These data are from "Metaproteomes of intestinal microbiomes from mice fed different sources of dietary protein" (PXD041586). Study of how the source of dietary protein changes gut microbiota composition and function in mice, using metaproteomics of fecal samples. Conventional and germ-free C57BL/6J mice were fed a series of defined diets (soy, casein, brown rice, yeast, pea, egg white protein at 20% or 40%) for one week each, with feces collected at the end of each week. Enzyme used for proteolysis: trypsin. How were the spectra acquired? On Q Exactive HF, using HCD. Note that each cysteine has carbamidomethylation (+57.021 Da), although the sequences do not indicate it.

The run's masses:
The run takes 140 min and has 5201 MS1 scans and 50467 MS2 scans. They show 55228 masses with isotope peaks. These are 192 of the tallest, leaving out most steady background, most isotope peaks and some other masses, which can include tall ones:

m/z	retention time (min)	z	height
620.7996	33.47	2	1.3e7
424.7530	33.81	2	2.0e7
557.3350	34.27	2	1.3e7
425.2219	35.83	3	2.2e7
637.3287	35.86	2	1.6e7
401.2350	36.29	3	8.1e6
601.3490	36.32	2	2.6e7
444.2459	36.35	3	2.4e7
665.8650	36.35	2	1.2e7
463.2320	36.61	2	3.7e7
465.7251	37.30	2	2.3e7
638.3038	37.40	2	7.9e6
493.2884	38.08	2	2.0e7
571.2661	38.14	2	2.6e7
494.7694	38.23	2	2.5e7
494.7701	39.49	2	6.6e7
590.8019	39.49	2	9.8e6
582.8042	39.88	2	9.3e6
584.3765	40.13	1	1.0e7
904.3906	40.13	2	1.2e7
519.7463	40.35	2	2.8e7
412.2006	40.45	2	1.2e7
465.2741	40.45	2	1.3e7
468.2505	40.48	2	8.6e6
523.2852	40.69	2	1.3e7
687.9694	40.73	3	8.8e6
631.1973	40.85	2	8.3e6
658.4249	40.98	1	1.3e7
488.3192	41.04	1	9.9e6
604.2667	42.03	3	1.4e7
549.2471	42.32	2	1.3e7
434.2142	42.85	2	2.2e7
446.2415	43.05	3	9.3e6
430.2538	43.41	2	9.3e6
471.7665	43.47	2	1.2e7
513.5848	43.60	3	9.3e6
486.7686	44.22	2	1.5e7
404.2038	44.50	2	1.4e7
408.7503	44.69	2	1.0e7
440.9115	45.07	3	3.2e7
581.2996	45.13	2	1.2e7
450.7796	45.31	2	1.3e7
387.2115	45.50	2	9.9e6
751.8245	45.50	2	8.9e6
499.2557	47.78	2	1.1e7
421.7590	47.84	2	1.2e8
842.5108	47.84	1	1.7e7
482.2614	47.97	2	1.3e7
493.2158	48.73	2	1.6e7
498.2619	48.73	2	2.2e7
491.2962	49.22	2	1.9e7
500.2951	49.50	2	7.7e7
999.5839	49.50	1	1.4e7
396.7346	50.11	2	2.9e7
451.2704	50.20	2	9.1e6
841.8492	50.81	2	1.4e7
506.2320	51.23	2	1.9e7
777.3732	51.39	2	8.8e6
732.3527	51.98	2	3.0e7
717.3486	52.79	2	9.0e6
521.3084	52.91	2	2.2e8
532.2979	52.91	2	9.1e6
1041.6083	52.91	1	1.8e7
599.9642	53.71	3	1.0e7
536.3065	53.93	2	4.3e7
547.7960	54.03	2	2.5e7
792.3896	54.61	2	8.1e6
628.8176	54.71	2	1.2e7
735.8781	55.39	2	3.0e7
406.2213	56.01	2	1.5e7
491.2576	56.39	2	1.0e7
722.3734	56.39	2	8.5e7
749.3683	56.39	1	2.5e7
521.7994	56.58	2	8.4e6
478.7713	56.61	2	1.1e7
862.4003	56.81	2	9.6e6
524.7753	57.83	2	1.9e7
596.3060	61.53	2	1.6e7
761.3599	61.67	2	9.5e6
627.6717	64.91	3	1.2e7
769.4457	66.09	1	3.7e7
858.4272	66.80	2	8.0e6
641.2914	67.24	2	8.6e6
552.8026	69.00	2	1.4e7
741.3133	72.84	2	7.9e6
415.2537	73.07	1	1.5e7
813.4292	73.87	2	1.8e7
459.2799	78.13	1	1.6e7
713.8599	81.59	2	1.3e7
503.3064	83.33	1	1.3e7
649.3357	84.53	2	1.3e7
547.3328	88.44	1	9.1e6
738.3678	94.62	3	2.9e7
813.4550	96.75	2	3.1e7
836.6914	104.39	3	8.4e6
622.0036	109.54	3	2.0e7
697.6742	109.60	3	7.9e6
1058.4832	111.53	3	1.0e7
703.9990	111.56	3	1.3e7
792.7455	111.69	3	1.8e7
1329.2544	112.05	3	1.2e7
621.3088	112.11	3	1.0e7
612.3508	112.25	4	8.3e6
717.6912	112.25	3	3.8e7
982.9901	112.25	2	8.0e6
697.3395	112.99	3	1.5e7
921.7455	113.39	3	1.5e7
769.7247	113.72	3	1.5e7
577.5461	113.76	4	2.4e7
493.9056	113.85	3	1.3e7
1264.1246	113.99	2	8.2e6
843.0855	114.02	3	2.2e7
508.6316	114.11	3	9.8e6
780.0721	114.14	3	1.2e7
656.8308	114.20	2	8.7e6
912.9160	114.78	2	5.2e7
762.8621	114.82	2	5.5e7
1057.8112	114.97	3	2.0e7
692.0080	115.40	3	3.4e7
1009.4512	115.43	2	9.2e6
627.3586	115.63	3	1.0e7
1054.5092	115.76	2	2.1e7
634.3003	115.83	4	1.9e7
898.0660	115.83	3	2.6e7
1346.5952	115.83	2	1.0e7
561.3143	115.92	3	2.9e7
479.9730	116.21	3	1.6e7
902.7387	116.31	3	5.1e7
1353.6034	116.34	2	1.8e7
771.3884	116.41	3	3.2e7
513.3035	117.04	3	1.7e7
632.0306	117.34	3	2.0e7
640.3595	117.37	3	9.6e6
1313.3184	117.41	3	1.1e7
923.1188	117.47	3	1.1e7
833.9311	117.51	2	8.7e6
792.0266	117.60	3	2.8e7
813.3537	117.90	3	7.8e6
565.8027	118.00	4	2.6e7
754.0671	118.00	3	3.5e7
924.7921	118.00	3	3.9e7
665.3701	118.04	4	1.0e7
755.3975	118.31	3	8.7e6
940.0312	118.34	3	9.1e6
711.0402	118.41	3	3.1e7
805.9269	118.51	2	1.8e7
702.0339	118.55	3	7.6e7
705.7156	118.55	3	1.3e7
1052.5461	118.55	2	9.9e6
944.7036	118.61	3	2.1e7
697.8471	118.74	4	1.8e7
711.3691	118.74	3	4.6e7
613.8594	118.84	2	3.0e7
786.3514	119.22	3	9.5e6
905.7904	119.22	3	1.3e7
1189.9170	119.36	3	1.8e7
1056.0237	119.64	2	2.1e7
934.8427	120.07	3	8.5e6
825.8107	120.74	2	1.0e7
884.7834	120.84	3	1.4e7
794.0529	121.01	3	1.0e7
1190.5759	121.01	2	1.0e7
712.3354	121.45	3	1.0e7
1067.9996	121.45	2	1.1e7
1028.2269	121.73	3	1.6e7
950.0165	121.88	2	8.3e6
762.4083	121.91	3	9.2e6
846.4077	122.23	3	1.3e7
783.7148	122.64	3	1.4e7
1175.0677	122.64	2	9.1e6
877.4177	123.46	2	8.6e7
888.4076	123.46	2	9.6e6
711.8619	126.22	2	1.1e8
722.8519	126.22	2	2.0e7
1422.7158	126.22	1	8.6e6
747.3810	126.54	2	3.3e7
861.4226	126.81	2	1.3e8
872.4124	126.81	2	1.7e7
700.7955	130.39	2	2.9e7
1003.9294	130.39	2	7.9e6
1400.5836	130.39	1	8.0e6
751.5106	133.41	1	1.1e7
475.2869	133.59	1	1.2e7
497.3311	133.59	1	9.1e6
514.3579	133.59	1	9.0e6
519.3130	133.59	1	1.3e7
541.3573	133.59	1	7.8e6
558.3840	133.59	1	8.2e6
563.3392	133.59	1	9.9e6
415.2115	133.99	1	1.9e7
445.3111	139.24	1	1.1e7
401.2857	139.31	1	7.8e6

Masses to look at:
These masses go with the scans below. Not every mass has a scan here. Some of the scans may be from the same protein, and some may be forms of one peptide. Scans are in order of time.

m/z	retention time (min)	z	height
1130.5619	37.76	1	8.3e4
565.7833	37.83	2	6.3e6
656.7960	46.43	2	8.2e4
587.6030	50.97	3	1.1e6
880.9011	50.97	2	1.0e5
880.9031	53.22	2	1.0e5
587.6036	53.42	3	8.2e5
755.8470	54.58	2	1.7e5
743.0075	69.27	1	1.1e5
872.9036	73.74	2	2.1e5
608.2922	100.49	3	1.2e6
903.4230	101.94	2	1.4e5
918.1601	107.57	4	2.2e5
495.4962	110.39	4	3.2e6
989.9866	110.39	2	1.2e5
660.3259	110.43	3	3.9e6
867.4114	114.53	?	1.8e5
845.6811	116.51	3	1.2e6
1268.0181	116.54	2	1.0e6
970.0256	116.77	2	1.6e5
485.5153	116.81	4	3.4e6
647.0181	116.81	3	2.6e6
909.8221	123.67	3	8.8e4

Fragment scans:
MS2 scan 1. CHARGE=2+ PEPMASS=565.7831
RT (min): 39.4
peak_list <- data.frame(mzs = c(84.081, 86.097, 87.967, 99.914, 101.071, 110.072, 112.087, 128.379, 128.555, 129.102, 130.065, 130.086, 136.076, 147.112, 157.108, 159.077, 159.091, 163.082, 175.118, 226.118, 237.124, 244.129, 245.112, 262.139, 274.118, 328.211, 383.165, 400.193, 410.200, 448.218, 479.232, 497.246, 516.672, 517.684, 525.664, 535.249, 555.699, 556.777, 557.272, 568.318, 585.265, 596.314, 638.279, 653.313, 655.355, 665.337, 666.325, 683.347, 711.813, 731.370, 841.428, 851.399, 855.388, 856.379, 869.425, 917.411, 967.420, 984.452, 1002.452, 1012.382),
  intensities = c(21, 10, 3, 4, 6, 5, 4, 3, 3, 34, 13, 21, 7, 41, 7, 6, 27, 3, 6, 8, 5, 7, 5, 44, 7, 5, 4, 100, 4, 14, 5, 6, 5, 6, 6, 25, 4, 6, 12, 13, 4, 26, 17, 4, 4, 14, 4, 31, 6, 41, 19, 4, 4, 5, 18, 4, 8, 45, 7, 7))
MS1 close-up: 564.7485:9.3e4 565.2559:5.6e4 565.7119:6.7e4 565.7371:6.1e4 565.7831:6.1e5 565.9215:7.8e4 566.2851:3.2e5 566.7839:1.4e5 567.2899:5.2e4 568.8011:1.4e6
Assignments:
147.11	y1
262.14	y2
448.22	y3
535.25	y4
731.37	y6
400.19	b3
497.25	b4
596.31	b5
683.35	b6
869.43	b7
984.45	b8
129.10	y1-H2O
130.09	y1-NH3
244.13	y2-H2O
245.11	y2-NH3
383.17	b3-NH3
479.23	b4-H2O
665.34	b6-H2O
666.33	b6-NH3
967.42	b8-NH3
568.32	a5
655.36	a6
841.43	a7
556.78	precursor-H2O 2+
557.27	precursor-NH3 2+
274.12	internal-SW
585.27	internal-PVSWD
84.08	Imm-K-NH3
101.07	Imm-Q
112.09	Imm-R-NH3
159.09	Imm-W
Best candidate: RQDPVSWDK
Conf.: 0.99
Not ruled out: none in contention

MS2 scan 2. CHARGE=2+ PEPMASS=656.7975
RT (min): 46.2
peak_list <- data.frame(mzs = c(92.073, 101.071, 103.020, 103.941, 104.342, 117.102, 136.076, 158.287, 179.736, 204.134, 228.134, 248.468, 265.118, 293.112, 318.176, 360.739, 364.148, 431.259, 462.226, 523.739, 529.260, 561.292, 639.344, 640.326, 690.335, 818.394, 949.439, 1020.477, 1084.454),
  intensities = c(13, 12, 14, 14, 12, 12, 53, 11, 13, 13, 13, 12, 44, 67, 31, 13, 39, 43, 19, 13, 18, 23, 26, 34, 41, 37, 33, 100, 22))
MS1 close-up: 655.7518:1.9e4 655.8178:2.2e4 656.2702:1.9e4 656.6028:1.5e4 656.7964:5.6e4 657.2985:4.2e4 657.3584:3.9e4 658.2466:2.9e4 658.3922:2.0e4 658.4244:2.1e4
Assignments:
462.23	y4
561.29	y5
690.34	y6
818.39	y7
949.44	y8
1020.48	y9
293.11	b2
364.15	b3
265.12	a2
101.07	Imm-Q
136.08	Imm-Y
Best candidate: YEAMQEVTGER
Conf.: 0.99
Not ruled out: none in contention

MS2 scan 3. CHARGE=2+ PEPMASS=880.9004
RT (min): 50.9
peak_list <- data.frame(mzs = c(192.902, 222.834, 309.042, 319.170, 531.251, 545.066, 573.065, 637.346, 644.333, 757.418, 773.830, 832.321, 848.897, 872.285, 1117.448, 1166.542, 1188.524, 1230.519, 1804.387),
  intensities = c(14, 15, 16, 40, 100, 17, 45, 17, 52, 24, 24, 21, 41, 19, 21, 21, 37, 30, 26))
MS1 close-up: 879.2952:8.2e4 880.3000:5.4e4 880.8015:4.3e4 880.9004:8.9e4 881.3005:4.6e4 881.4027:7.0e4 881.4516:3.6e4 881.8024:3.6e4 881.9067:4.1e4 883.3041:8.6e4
Assignments:
319.17	y3
531.25	y5
644.33	y6
757.42	y7
773.83	y13 2+
1117.45	b9
1166.54	b10-CH4SO
848.90	precursor-CH4SO 2+
Best candidate: TLCM[Oxidation]ESEHILPDGSR
Conf.: 0.90
Not ruled out: none in contention

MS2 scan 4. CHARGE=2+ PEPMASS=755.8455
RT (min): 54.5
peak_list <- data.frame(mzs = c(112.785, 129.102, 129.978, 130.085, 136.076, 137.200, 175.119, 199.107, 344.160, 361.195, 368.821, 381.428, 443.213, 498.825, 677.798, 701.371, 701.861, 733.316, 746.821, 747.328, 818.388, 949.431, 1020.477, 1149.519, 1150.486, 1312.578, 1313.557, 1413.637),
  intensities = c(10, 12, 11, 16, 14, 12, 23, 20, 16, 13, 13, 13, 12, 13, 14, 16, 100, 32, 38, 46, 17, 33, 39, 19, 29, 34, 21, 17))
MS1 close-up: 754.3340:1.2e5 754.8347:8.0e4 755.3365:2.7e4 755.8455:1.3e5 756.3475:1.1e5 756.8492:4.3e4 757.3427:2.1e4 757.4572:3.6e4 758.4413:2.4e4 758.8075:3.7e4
Against scan 2, this peptide measures about 198.10 Da heavier. Recurring here: that scan's y7, y8 and y9.
Assignments:
175.12	y1
818.39	y7
949.43	y8
1020.48	y9
1149.52	y10
1312.58	y11
1413.64	y12
199.11	b2
344.16	b3-H2O
747.33	precursor-NH3 2+
136.08	Imm-Y
Best candidate: PTYEAMQEVTGER
Conf.: 0.99
Not ruled out: none in contention

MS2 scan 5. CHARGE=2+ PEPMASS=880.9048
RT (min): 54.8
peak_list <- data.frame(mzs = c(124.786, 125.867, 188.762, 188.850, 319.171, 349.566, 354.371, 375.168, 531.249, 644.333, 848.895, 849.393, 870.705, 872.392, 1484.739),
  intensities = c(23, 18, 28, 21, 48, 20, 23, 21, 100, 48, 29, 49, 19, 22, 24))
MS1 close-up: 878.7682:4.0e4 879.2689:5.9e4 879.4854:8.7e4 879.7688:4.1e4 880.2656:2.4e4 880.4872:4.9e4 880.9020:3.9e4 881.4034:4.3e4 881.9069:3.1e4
Same precursor as scan 3, but 4 min later. Shared peaks include scan 3's y3, y5 and y6.
Assignments:
319.17	y3
531.25	y5
644.33	y6
375.17	b3
872.39	precursor-NH3 2+
Best candidate: TLCM[Oxidation]ESEHILPDGSR
Conf.: 0.80
Not ruled out: none in contention

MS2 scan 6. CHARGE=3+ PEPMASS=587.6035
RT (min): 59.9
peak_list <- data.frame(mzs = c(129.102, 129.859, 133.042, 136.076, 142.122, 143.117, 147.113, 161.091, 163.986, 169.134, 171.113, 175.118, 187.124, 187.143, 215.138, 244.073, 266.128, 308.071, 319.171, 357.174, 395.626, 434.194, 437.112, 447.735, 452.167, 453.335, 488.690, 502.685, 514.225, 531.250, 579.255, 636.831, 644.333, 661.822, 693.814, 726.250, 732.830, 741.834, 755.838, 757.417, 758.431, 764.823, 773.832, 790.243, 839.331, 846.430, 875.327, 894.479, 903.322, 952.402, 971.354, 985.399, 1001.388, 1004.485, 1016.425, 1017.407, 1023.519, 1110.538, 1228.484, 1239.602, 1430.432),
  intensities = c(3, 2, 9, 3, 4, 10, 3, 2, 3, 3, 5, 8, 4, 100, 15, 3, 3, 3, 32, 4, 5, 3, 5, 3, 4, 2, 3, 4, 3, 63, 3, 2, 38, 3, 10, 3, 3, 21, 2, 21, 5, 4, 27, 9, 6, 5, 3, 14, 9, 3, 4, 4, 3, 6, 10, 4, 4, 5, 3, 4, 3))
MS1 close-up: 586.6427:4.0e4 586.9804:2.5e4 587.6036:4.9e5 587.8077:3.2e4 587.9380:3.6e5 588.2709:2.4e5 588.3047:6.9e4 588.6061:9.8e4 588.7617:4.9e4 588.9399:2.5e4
The same neutral mass as scan 3, at another charge, but 9 min later. Recurring here: that scan's y3, y5, y6, y7 and y13 2+.
Assignments:
175.12	y1
319.17	y3
434.19	y4
531.25	y5
266.13	y5 2+
644.33	y6
757.42	y7
894.48	y8
447.74	y8 2+
1023.52	y9
1110.54	y10
1239.60	y11
693.81	y12 2+
773.83	y13 2+
215.14	b2
502.69	b8 2+
514.23	y5-NH3
661.82	y12-CH4SO 2+
741.83	y13-CH4SO 2+
764.82	y13-H2O 2+
187.14	a2
308.07	internal-CM[Oxidation]
437.11	internal-CM[Oxidation]E
133.04	Imm-C(cam)
Best candidate: TLCM[Oxidation]ESEHILPDGSR
Conf.: 0.99
Not ruled out: none in contention

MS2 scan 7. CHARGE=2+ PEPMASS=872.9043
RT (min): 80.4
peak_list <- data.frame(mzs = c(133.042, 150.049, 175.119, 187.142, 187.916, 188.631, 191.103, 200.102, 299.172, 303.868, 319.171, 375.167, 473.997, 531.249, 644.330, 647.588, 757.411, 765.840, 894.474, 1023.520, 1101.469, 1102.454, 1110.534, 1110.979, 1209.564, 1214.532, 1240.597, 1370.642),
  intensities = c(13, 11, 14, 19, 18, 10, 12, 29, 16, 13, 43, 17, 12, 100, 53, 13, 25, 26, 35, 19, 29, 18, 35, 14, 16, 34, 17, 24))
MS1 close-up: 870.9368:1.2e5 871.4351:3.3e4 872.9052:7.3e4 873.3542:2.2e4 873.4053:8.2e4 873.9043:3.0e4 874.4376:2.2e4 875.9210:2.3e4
Against scan 3, this peptide measures about 15.99 Da lighter. Shared peaks include that scan's y3, y5, y6 and y7. Moved by the same mass, divided by the ion's charge: scan 3's b9 to 1101.47, y13 2+ to 765.84.
Assignments:
175.12	y1
319.17	y3
531.25	y5
644.33	y6
757.41	y7
894.47	y8
1023.52	y9
1110.53	y10
1370.64	y12
765.84	y13 2+
375.17	b3
1101.47	b9
1214.53	b10
187.14	a2
133.04	Imm-C(cam)
Best candidate: TLCMESEHILPDGSR
Conf.: 0.99
Not ruled out: none in contention

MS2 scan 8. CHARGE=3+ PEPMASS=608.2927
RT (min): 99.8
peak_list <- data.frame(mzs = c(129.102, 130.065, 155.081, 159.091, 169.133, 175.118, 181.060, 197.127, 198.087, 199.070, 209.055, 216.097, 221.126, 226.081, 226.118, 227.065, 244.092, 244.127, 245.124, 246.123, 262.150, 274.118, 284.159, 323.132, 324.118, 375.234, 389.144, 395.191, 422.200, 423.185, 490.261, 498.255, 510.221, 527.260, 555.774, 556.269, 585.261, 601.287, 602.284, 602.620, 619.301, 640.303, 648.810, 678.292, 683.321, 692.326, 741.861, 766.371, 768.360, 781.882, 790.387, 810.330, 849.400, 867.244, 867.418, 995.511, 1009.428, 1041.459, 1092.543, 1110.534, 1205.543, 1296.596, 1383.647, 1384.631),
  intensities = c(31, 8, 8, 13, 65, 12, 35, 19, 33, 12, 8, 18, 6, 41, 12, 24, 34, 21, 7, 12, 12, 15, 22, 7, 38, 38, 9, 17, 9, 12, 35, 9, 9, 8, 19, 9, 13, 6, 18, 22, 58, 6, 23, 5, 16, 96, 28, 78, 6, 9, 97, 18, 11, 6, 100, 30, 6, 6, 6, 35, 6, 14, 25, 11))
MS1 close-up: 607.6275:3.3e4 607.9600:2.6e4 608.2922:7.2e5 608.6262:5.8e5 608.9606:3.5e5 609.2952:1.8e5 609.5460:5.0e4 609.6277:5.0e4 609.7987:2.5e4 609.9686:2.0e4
Assignments:
175.12	y1
262.15	y2
375.23	y3
490.26	y4
619.30	y5
766.37	y6
867.42	y7
995.51	y8
498.26	y8 2+
1110.53	y9
555.77	y9 2+
648.81	y10 2+
1383.65	y11
692.33	y11 2+
741.86	y12 2+
790.39	y13 2+
527.26	y13 3+
244.09	b2
245.12	y2-NH3
601.29	y5-H2O
849.40	y7-H2O
640.30	y10-NH3 2+
683.32	y11-H2O 2+
781.88	y13-NH3 2+
226.08	b2-H2O
227.07	b2-NH3
323.13	b3-H2O
324.12	b3-NH3
422.20	b4-H2O
423.19	b4-NH3
510.22	b5-NH3
810.33	b7-H2O
216.10	a2
602.28	precursor-H2O 3+
602.62	precursor-NH3 3+
169.13	internal-PV-CO
197.13	internal-PV
244.13	internal-DK
246.12	internal-SW-CO
274.12	internal-SW
284.16	internal-PVS
389.14	internal-SWD
585.26	internal-PVSWD
159.09	Imm-W
Best candidate: QDPVSWDKTFEDISR
Conf.: 0.99
Not ruled out: none in contention

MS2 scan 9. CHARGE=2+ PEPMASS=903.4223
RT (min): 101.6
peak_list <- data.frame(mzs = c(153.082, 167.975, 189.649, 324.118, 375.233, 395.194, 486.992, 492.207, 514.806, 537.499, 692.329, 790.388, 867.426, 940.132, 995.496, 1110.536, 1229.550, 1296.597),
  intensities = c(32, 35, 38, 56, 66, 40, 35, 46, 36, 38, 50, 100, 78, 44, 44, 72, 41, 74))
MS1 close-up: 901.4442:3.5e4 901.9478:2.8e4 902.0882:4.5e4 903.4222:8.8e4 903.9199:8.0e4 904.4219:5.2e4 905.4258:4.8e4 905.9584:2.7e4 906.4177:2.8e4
Against scan 8, the neutral mass is about 17.03 Da lighter. Shared peaks include scan 8's y3, y7, y9, y11 2+ and y13 2+.
Assignments:
375.23	y3
867.43	y7
1110.54	y9
692.33	y11 2+
790.39	y13 2+
324.12	b3
492.21	b5-H2O
Best candidate: [Gln->pyro-Glu]-QDPVSWDKTFEDISR
Conf.: 0.99
Not ruled out: none in contention

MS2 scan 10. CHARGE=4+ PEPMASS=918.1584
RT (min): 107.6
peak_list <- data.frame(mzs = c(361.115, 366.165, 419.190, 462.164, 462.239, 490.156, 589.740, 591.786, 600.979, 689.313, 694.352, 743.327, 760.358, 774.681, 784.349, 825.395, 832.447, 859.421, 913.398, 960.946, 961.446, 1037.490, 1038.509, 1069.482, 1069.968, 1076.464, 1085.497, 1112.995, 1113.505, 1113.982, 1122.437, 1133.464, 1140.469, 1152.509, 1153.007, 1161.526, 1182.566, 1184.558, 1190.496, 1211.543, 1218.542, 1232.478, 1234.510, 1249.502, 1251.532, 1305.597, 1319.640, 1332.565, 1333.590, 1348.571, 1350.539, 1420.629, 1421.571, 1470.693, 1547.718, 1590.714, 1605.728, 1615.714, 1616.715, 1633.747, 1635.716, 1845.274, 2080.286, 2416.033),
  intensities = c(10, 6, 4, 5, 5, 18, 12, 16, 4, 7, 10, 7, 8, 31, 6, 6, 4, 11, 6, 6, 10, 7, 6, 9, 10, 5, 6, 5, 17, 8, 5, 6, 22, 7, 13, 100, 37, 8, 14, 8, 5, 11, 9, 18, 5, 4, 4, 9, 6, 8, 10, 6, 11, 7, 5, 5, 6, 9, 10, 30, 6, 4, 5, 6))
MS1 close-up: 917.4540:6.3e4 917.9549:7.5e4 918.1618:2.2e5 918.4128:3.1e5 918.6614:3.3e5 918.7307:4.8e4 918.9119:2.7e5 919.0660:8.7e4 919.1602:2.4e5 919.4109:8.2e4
Assignments:
694.35	y6
825.40	y7
1085.50	y9
1182.57	y10
591.79	y10 2+
1319.64	y11
960.95	y17 2+
1069.48	y19 2+
1113.00	y20 2+
1161.53	y21 2+
774.68	y21 3+
1590.71	y30 2+
361.12	b3
490.16	b4
1249.50	b12
1348.57	b13
1152.51	y21-H2O 2+
1153.01	y21-NH3 2+
1232.48	b12-NH3
1332.57	b26-H2O 2+
462.16	a4
419.19	internal-PSSF
961.45	y17 2+ M+1
Best candidate: DMNEPSSFVNGAVPSGCSDATLNHPPYMPHVEGR
Conf.: 0.90
Not ruled out: none in contention

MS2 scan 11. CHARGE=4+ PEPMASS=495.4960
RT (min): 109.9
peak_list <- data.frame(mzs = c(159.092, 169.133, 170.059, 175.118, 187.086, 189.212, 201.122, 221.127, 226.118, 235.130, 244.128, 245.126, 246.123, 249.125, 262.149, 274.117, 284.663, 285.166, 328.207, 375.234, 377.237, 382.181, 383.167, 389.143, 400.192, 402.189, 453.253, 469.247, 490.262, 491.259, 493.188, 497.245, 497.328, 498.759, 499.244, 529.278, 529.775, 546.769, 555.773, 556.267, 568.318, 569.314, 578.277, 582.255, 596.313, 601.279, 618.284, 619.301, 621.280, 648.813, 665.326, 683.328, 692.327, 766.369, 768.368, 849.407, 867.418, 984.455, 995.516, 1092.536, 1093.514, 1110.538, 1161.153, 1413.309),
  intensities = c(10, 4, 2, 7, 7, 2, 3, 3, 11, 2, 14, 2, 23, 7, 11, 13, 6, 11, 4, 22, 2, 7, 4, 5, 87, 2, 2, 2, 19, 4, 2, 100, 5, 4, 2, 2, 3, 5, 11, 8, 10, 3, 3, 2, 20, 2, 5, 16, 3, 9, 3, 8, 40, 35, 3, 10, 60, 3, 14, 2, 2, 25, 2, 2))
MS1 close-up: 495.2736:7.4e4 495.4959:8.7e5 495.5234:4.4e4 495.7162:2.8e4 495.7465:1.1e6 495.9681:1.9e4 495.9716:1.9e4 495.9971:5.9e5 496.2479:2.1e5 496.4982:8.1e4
Relative to scan 8, this peptide measures about 156.10 Da heavier. Shared peaks include scan 8's y5, y6, y7, y8, y9, y9 2+, y10 2+ and y11 2+. Shifted by that mass: scan 8's b2 to 400.19 (b3 here).
Assignments:
175.12	y1
262.15	y2
375.23	y3
490.26	y4
619.30	y5
766.37	y6
867.42	y7
995.52	y8
1110.54	y9
555.77	y9 2+
648.81	y10 2+
692.33	y11 2+
285.17	b2
400.19	b3
497.25	b4
249.13	b4 2+
596.31	b5
984.46	b8
245.13	y2-NH3
849.41	y7-H2O
1092.54	y9-H2O
1093.51	y9-NH3
546.77	y9-H2O 2+
683.33	y11-H2O 2+
382.18	b3-H2O
383.17	b3-NH3
469.25	a4
568.32	a5
201.12	internal-IS
244.13	internal-DK
246.12	internal-SW-CO
274.12	internal-SW
389.14	internal-SWD
493.19	internal-TFED
159.09	Imm-W
Best candidate: RQDPVSWDKTFEDISR
Conf.: 0.99
Not ruled out: none in contention

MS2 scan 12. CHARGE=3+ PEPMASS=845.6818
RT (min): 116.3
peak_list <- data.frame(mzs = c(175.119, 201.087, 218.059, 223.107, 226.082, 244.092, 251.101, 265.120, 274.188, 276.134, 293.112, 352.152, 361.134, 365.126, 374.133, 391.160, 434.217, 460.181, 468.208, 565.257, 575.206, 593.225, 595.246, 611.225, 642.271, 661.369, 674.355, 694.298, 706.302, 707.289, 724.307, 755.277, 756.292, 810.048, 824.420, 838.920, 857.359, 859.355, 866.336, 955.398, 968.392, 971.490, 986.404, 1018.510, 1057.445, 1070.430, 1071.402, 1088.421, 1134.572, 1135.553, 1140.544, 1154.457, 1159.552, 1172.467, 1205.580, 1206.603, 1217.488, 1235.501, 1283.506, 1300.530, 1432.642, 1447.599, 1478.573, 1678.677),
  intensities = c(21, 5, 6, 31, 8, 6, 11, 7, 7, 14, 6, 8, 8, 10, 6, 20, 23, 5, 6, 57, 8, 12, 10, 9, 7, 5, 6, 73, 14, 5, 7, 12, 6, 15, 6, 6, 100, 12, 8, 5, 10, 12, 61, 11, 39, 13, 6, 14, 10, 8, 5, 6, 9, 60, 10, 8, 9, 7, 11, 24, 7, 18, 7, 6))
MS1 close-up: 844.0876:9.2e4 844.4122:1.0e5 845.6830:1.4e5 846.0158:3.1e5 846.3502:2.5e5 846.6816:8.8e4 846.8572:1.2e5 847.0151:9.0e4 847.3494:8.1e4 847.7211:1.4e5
Assignments:
175.12	y1
274.19	y2
434.22	y3
565.26	y4
694.30	y5
857.36	y6
986.40	y7
1057.45	y8
1172.47	y9
1300.53	y10
1447.60	y11
251.10	b2
352.15	b3
611.23	b6
724.31	b7
1088.42	b10
1235.50	b11
1478.57	b13
1678.68	b15
968.39	y7-H2O
1154.46	y9-H2O
1283.51	y10-NH3
391.16	b4-H2O
593.23	b6-H2O
706.30	b7-H2O
866.34	b8-H2O
1070.43	b10-H2O
1217.49	b11-H2O
223.11	a2
201.09	internal-AE
218.06	internal-CG
244.09	internal-QD
276.13	internal-FQ
293.11	internal-EY
361.13	internal-TGSD
365.13	internal-CGF
Best candidate: SYTGSDICGFFQDAEYEMCVR
Conf.: 0.99
Not ruled out: none in contention

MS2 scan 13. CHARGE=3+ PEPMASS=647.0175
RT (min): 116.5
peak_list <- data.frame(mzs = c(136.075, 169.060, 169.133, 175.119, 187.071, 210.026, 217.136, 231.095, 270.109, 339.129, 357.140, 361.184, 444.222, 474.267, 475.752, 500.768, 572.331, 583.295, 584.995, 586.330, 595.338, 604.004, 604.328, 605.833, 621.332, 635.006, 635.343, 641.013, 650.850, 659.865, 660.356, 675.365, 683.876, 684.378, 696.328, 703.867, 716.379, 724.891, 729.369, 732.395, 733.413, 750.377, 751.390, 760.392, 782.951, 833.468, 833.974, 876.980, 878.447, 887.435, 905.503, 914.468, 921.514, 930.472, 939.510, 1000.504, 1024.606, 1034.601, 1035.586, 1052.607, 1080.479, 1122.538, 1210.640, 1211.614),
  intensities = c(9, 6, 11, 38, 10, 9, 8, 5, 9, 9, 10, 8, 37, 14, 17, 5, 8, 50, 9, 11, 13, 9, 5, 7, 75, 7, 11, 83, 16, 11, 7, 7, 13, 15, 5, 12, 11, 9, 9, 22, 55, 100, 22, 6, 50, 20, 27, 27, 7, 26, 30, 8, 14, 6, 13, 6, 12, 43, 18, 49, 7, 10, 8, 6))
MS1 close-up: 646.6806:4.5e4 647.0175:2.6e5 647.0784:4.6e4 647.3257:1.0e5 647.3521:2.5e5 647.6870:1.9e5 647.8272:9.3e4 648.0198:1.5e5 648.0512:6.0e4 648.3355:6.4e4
Assignments:
175.12	y1
361.18	y3
474.27	y4
621.33	y5
750.38	y6
887.44	y7
444.22	y7 2+
1000.50	y8
500.77	y8 2+
1210.64	y10
605.83	y10 2+
683.88	y11 2+
733.41	y12 2+
782.95	y13 2+
833.47	y14 2+
876.98	y15 2+
585.00	y15 3+
905.50	y16 2+
604.00	y16 3+
187.07	b2
939.51	b9
1052.61	b10
595.34	b11 2+
659.87	b12 2+
675.37	y11-NH3 2+
169.06	b2-H2O
357.14	b4-H2O
921.51	b9-H2O
1034.60	b10-H2O
1035.59	b10-NH3
586.33	b11-H2O 2+
650.85	b12-H2O 2+
724.89	b13-NH3 2+
641.01	precursor-H2O 3+
684.38	y11 2+ M+1
833.97	y14 2+ M+1
Best candidate: EGSTVVRPLLHEFLADR
Conf.: 0.99
Not ruled out: none in contention

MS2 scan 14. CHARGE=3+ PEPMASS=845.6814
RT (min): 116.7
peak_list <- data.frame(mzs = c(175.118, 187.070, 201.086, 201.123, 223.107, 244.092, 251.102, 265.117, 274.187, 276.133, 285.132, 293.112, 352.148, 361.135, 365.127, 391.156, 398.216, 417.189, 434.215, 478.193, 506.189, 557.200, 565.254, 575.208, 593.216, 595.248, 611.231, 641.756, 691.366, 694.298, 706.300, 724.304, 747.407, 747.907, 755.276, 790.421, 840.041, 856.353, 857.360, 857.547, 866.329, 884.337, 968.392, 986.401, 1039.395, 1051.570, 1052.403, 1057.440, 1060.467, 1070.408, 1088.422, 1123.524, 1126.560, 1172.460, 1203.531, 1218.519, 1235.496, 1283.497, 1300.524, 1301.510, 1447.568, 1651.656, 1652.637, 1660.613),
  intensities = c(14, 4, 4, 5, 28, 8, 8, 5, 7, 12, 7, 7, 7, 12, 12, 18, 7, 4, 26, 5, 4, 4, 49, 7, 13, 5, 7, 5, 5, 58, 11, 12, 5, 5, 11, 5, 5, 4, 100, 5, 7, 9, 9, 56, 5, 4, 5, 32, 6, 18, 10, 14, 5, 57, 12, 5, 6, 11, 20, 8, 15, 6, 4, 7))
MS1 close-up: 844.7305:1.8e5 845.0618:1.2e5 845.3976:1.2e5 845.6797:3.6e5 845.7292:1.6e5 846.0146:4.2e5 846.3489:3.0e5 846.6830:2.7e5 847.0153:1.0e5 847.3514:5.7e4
Same precursor as scan 12 and at about the same time. Recurring here: that scan's y3, y4, y5, y6, y7, y8, y9 and y10.
Assignments:
175.12	y1
274.19	y2
434.22	y3
565.25	y4
694.30	y5
857.36	y6
986.40	y7
1057.44	y8
1172.46	y9
1300.52	y10
1651.66	y13
251.10	b2
352.15	b3
611.23	b6
724.30	b7
884.34	b8
1088.42	b10
1235.50	b11
417.19	y3-NH3
968.39	y7-H2O
1283.50	y10-NH3
641.76	y10-H2O 2+
391.16	b4-H2O
478.19	b5-H2O
593.22	b6-H2O
706.30	b7-H2O
866.33	b8-H2O
1070.41	b10-H2O
223.11	a2
187.07	internal-DA
201.09	internal-AE
244.09	internal-QD
265.12	internal-YT
276.13	internal-FQ
293.11	internal-EY
361.14	internal-TGSD
365.13	internal-CGF
Best candidate: SYTGSDICGFFQDAEYEMCVR
Conf.: 0.99
Not ruled out: none in contention

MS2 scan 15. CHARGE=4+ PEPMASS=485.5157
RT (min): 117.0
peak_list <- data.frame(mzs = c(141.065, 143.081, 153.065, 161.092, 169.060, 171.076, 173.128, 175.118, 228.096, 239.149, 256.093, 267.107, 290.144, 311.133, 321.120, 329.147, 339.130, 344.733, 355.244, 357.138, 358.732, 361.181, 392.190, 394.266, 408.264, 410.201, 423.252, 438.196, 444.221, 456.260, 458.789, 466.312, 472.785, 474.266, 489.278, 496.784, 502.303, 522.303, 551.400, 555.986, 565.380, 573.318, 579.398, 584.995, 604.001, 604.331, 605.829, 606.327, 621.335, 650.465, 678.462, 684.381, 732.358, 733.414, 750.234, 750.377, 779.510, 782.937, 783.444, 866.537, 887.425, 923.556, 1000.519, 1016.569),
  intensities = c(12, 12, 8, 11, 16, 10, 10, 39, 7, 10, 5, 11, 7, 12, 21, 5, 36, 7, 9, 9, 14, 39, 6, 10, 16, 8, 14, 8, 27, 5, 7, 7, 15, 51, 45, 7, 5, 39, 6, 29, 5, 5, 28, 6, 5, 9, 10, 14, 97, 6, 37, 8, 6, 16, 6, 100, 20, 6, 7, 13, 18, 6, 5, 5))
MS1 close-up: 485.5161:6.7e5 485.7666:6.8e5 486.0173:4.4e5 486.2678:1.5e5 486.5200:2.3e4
Same neutral mass as scan 13, in a different charge state and at about the same time. Recurring here: scan 13's y6, y7, y7 2+, y8, y10 2+, y12 2+, y15 3+ and y16 3+.
Assignments:
175.12	y1
290.14	y2
361.18	y3
474.27	y4
621.34	y5
750.38	y6
887.43	y7
444.22	y7 2+
1000.52	y8
605.83	y10 2+
456.26	y11 3+
733.41	y12 2+
489.28	y12 3+
522.30	y13 3+
555.99	y14 3+
585.00	y15 3+
604.00	y16 3+
732.36	y6-H2O
169.06	b2-H2O
256.09	b3-H2O
357.14	b4-H2O
267.11	internal-HE
355.24	internal-VVR
466.31	internal-VRPL
604.33	y16 3+ M+1
606.33	y10 2+ M+1
Best candidate: EGSTVVRPLLHEFLADR
Conf.: 0.99
Not ruled out: none in contention

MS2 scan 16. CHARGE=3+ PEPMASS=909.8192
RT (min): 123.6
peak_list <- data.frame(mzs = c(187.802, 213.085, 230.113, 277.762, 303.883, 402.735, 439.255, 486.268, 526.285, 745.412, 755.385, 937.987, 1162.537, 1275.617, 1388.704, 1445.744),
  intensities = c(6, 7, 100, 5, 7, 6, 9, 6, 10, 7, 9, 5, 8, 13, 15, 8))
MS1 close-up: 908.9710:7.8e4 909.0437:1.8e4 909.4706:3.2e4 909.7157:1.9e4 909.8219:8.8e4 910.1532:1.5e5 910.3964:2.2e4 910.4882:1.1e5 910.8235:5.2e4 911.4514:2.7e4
Assignments:
230.11	y2
755.39	y7
1162.54	b9
1275.62	b10
1388.70	b11
1445.74	b12
213.09	b2-H2O
Best candidate: ETWNIDKQFLLGPAFLVSPVLEPN
Conf.: 0.90
Not ruled out: none in contention

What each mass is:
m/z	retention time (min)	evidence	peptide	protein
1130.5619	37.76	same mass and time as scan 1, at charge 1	RQDPVSWDK	Mgam
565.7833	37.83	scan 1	RQDPVSWDK	Mgam
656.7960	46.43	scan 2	YEAMQEVTGER	Mgam
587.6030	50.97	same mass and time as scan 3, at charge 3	TLCM[Oxidation]ESEHILPDGSR	Mgam
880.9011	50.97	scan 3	TLCM[Oxidation]ESEHILPDGSR	Mgam
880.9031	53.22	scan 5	TLCM[Oxidation]ESEHILPDGSR (uncertain)	Mgam, if the peptide is right
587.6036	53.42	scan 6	TLCM[Oxidation]ESEHILPDGSR	Mgam
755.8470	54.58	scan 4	PTYEAMQEVTGER	Mgam
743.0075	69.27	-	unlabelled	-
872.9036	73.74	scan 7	TLCMESEHILPDGSR	Mgam
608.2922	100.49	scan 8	QDPVSWDKTFEDISR	Mgam
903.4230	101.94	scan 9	[Gln->pyro-Glu]-QDPVSWDKTFEDISR	Mgam
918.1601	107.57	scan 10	DMNEPSSFVNGAVPSGCSDATLNHPPYMPHVEGR	Mgam
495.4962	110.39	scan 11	RQDPVSWDKTFEDISR	Mgam
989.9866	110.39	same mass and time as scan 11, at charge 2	RQDPVSWDKTFEDISR	Mgam
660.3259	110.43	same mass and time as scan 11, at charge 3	RQDPVSWDKTFEDISR	Mgam
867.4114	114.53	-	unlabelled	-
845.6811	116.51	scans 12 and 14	SYTGSDICGFFQDAEYEMCVR	Mgam
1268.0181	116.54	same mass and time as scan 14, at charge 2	SYTGSDICGFFQDAEYEMCVR	Mgam
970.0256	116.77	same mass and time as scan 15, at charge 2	EGSTVVRPLLHEFLADR	Mgam
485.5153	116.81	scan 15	EGSTVVRPLLHEFLADR	Mgam
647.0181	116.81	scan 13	EGSTVVRPLLHEFLADR	Mgam
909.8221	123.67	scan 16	ETWNIDKQFLLGPAFLVSPVLEPN	Mgam

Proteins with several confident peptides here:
- Scans 1, 2, 3, 4, 6, 7, 8, 9, 10, 11, 12, 13, 14, 15 and 16: 10 peptides of Sucrase-isomaltase, intestinal (Mgam, A0A571BF69, Mus musculus). These scans cover residues 1394-1427, 1435-1449, 1466-1478, 1524-1544, 1565-1580 and 1603-1643 of its 3616 residues. Scan 5 may belong here too.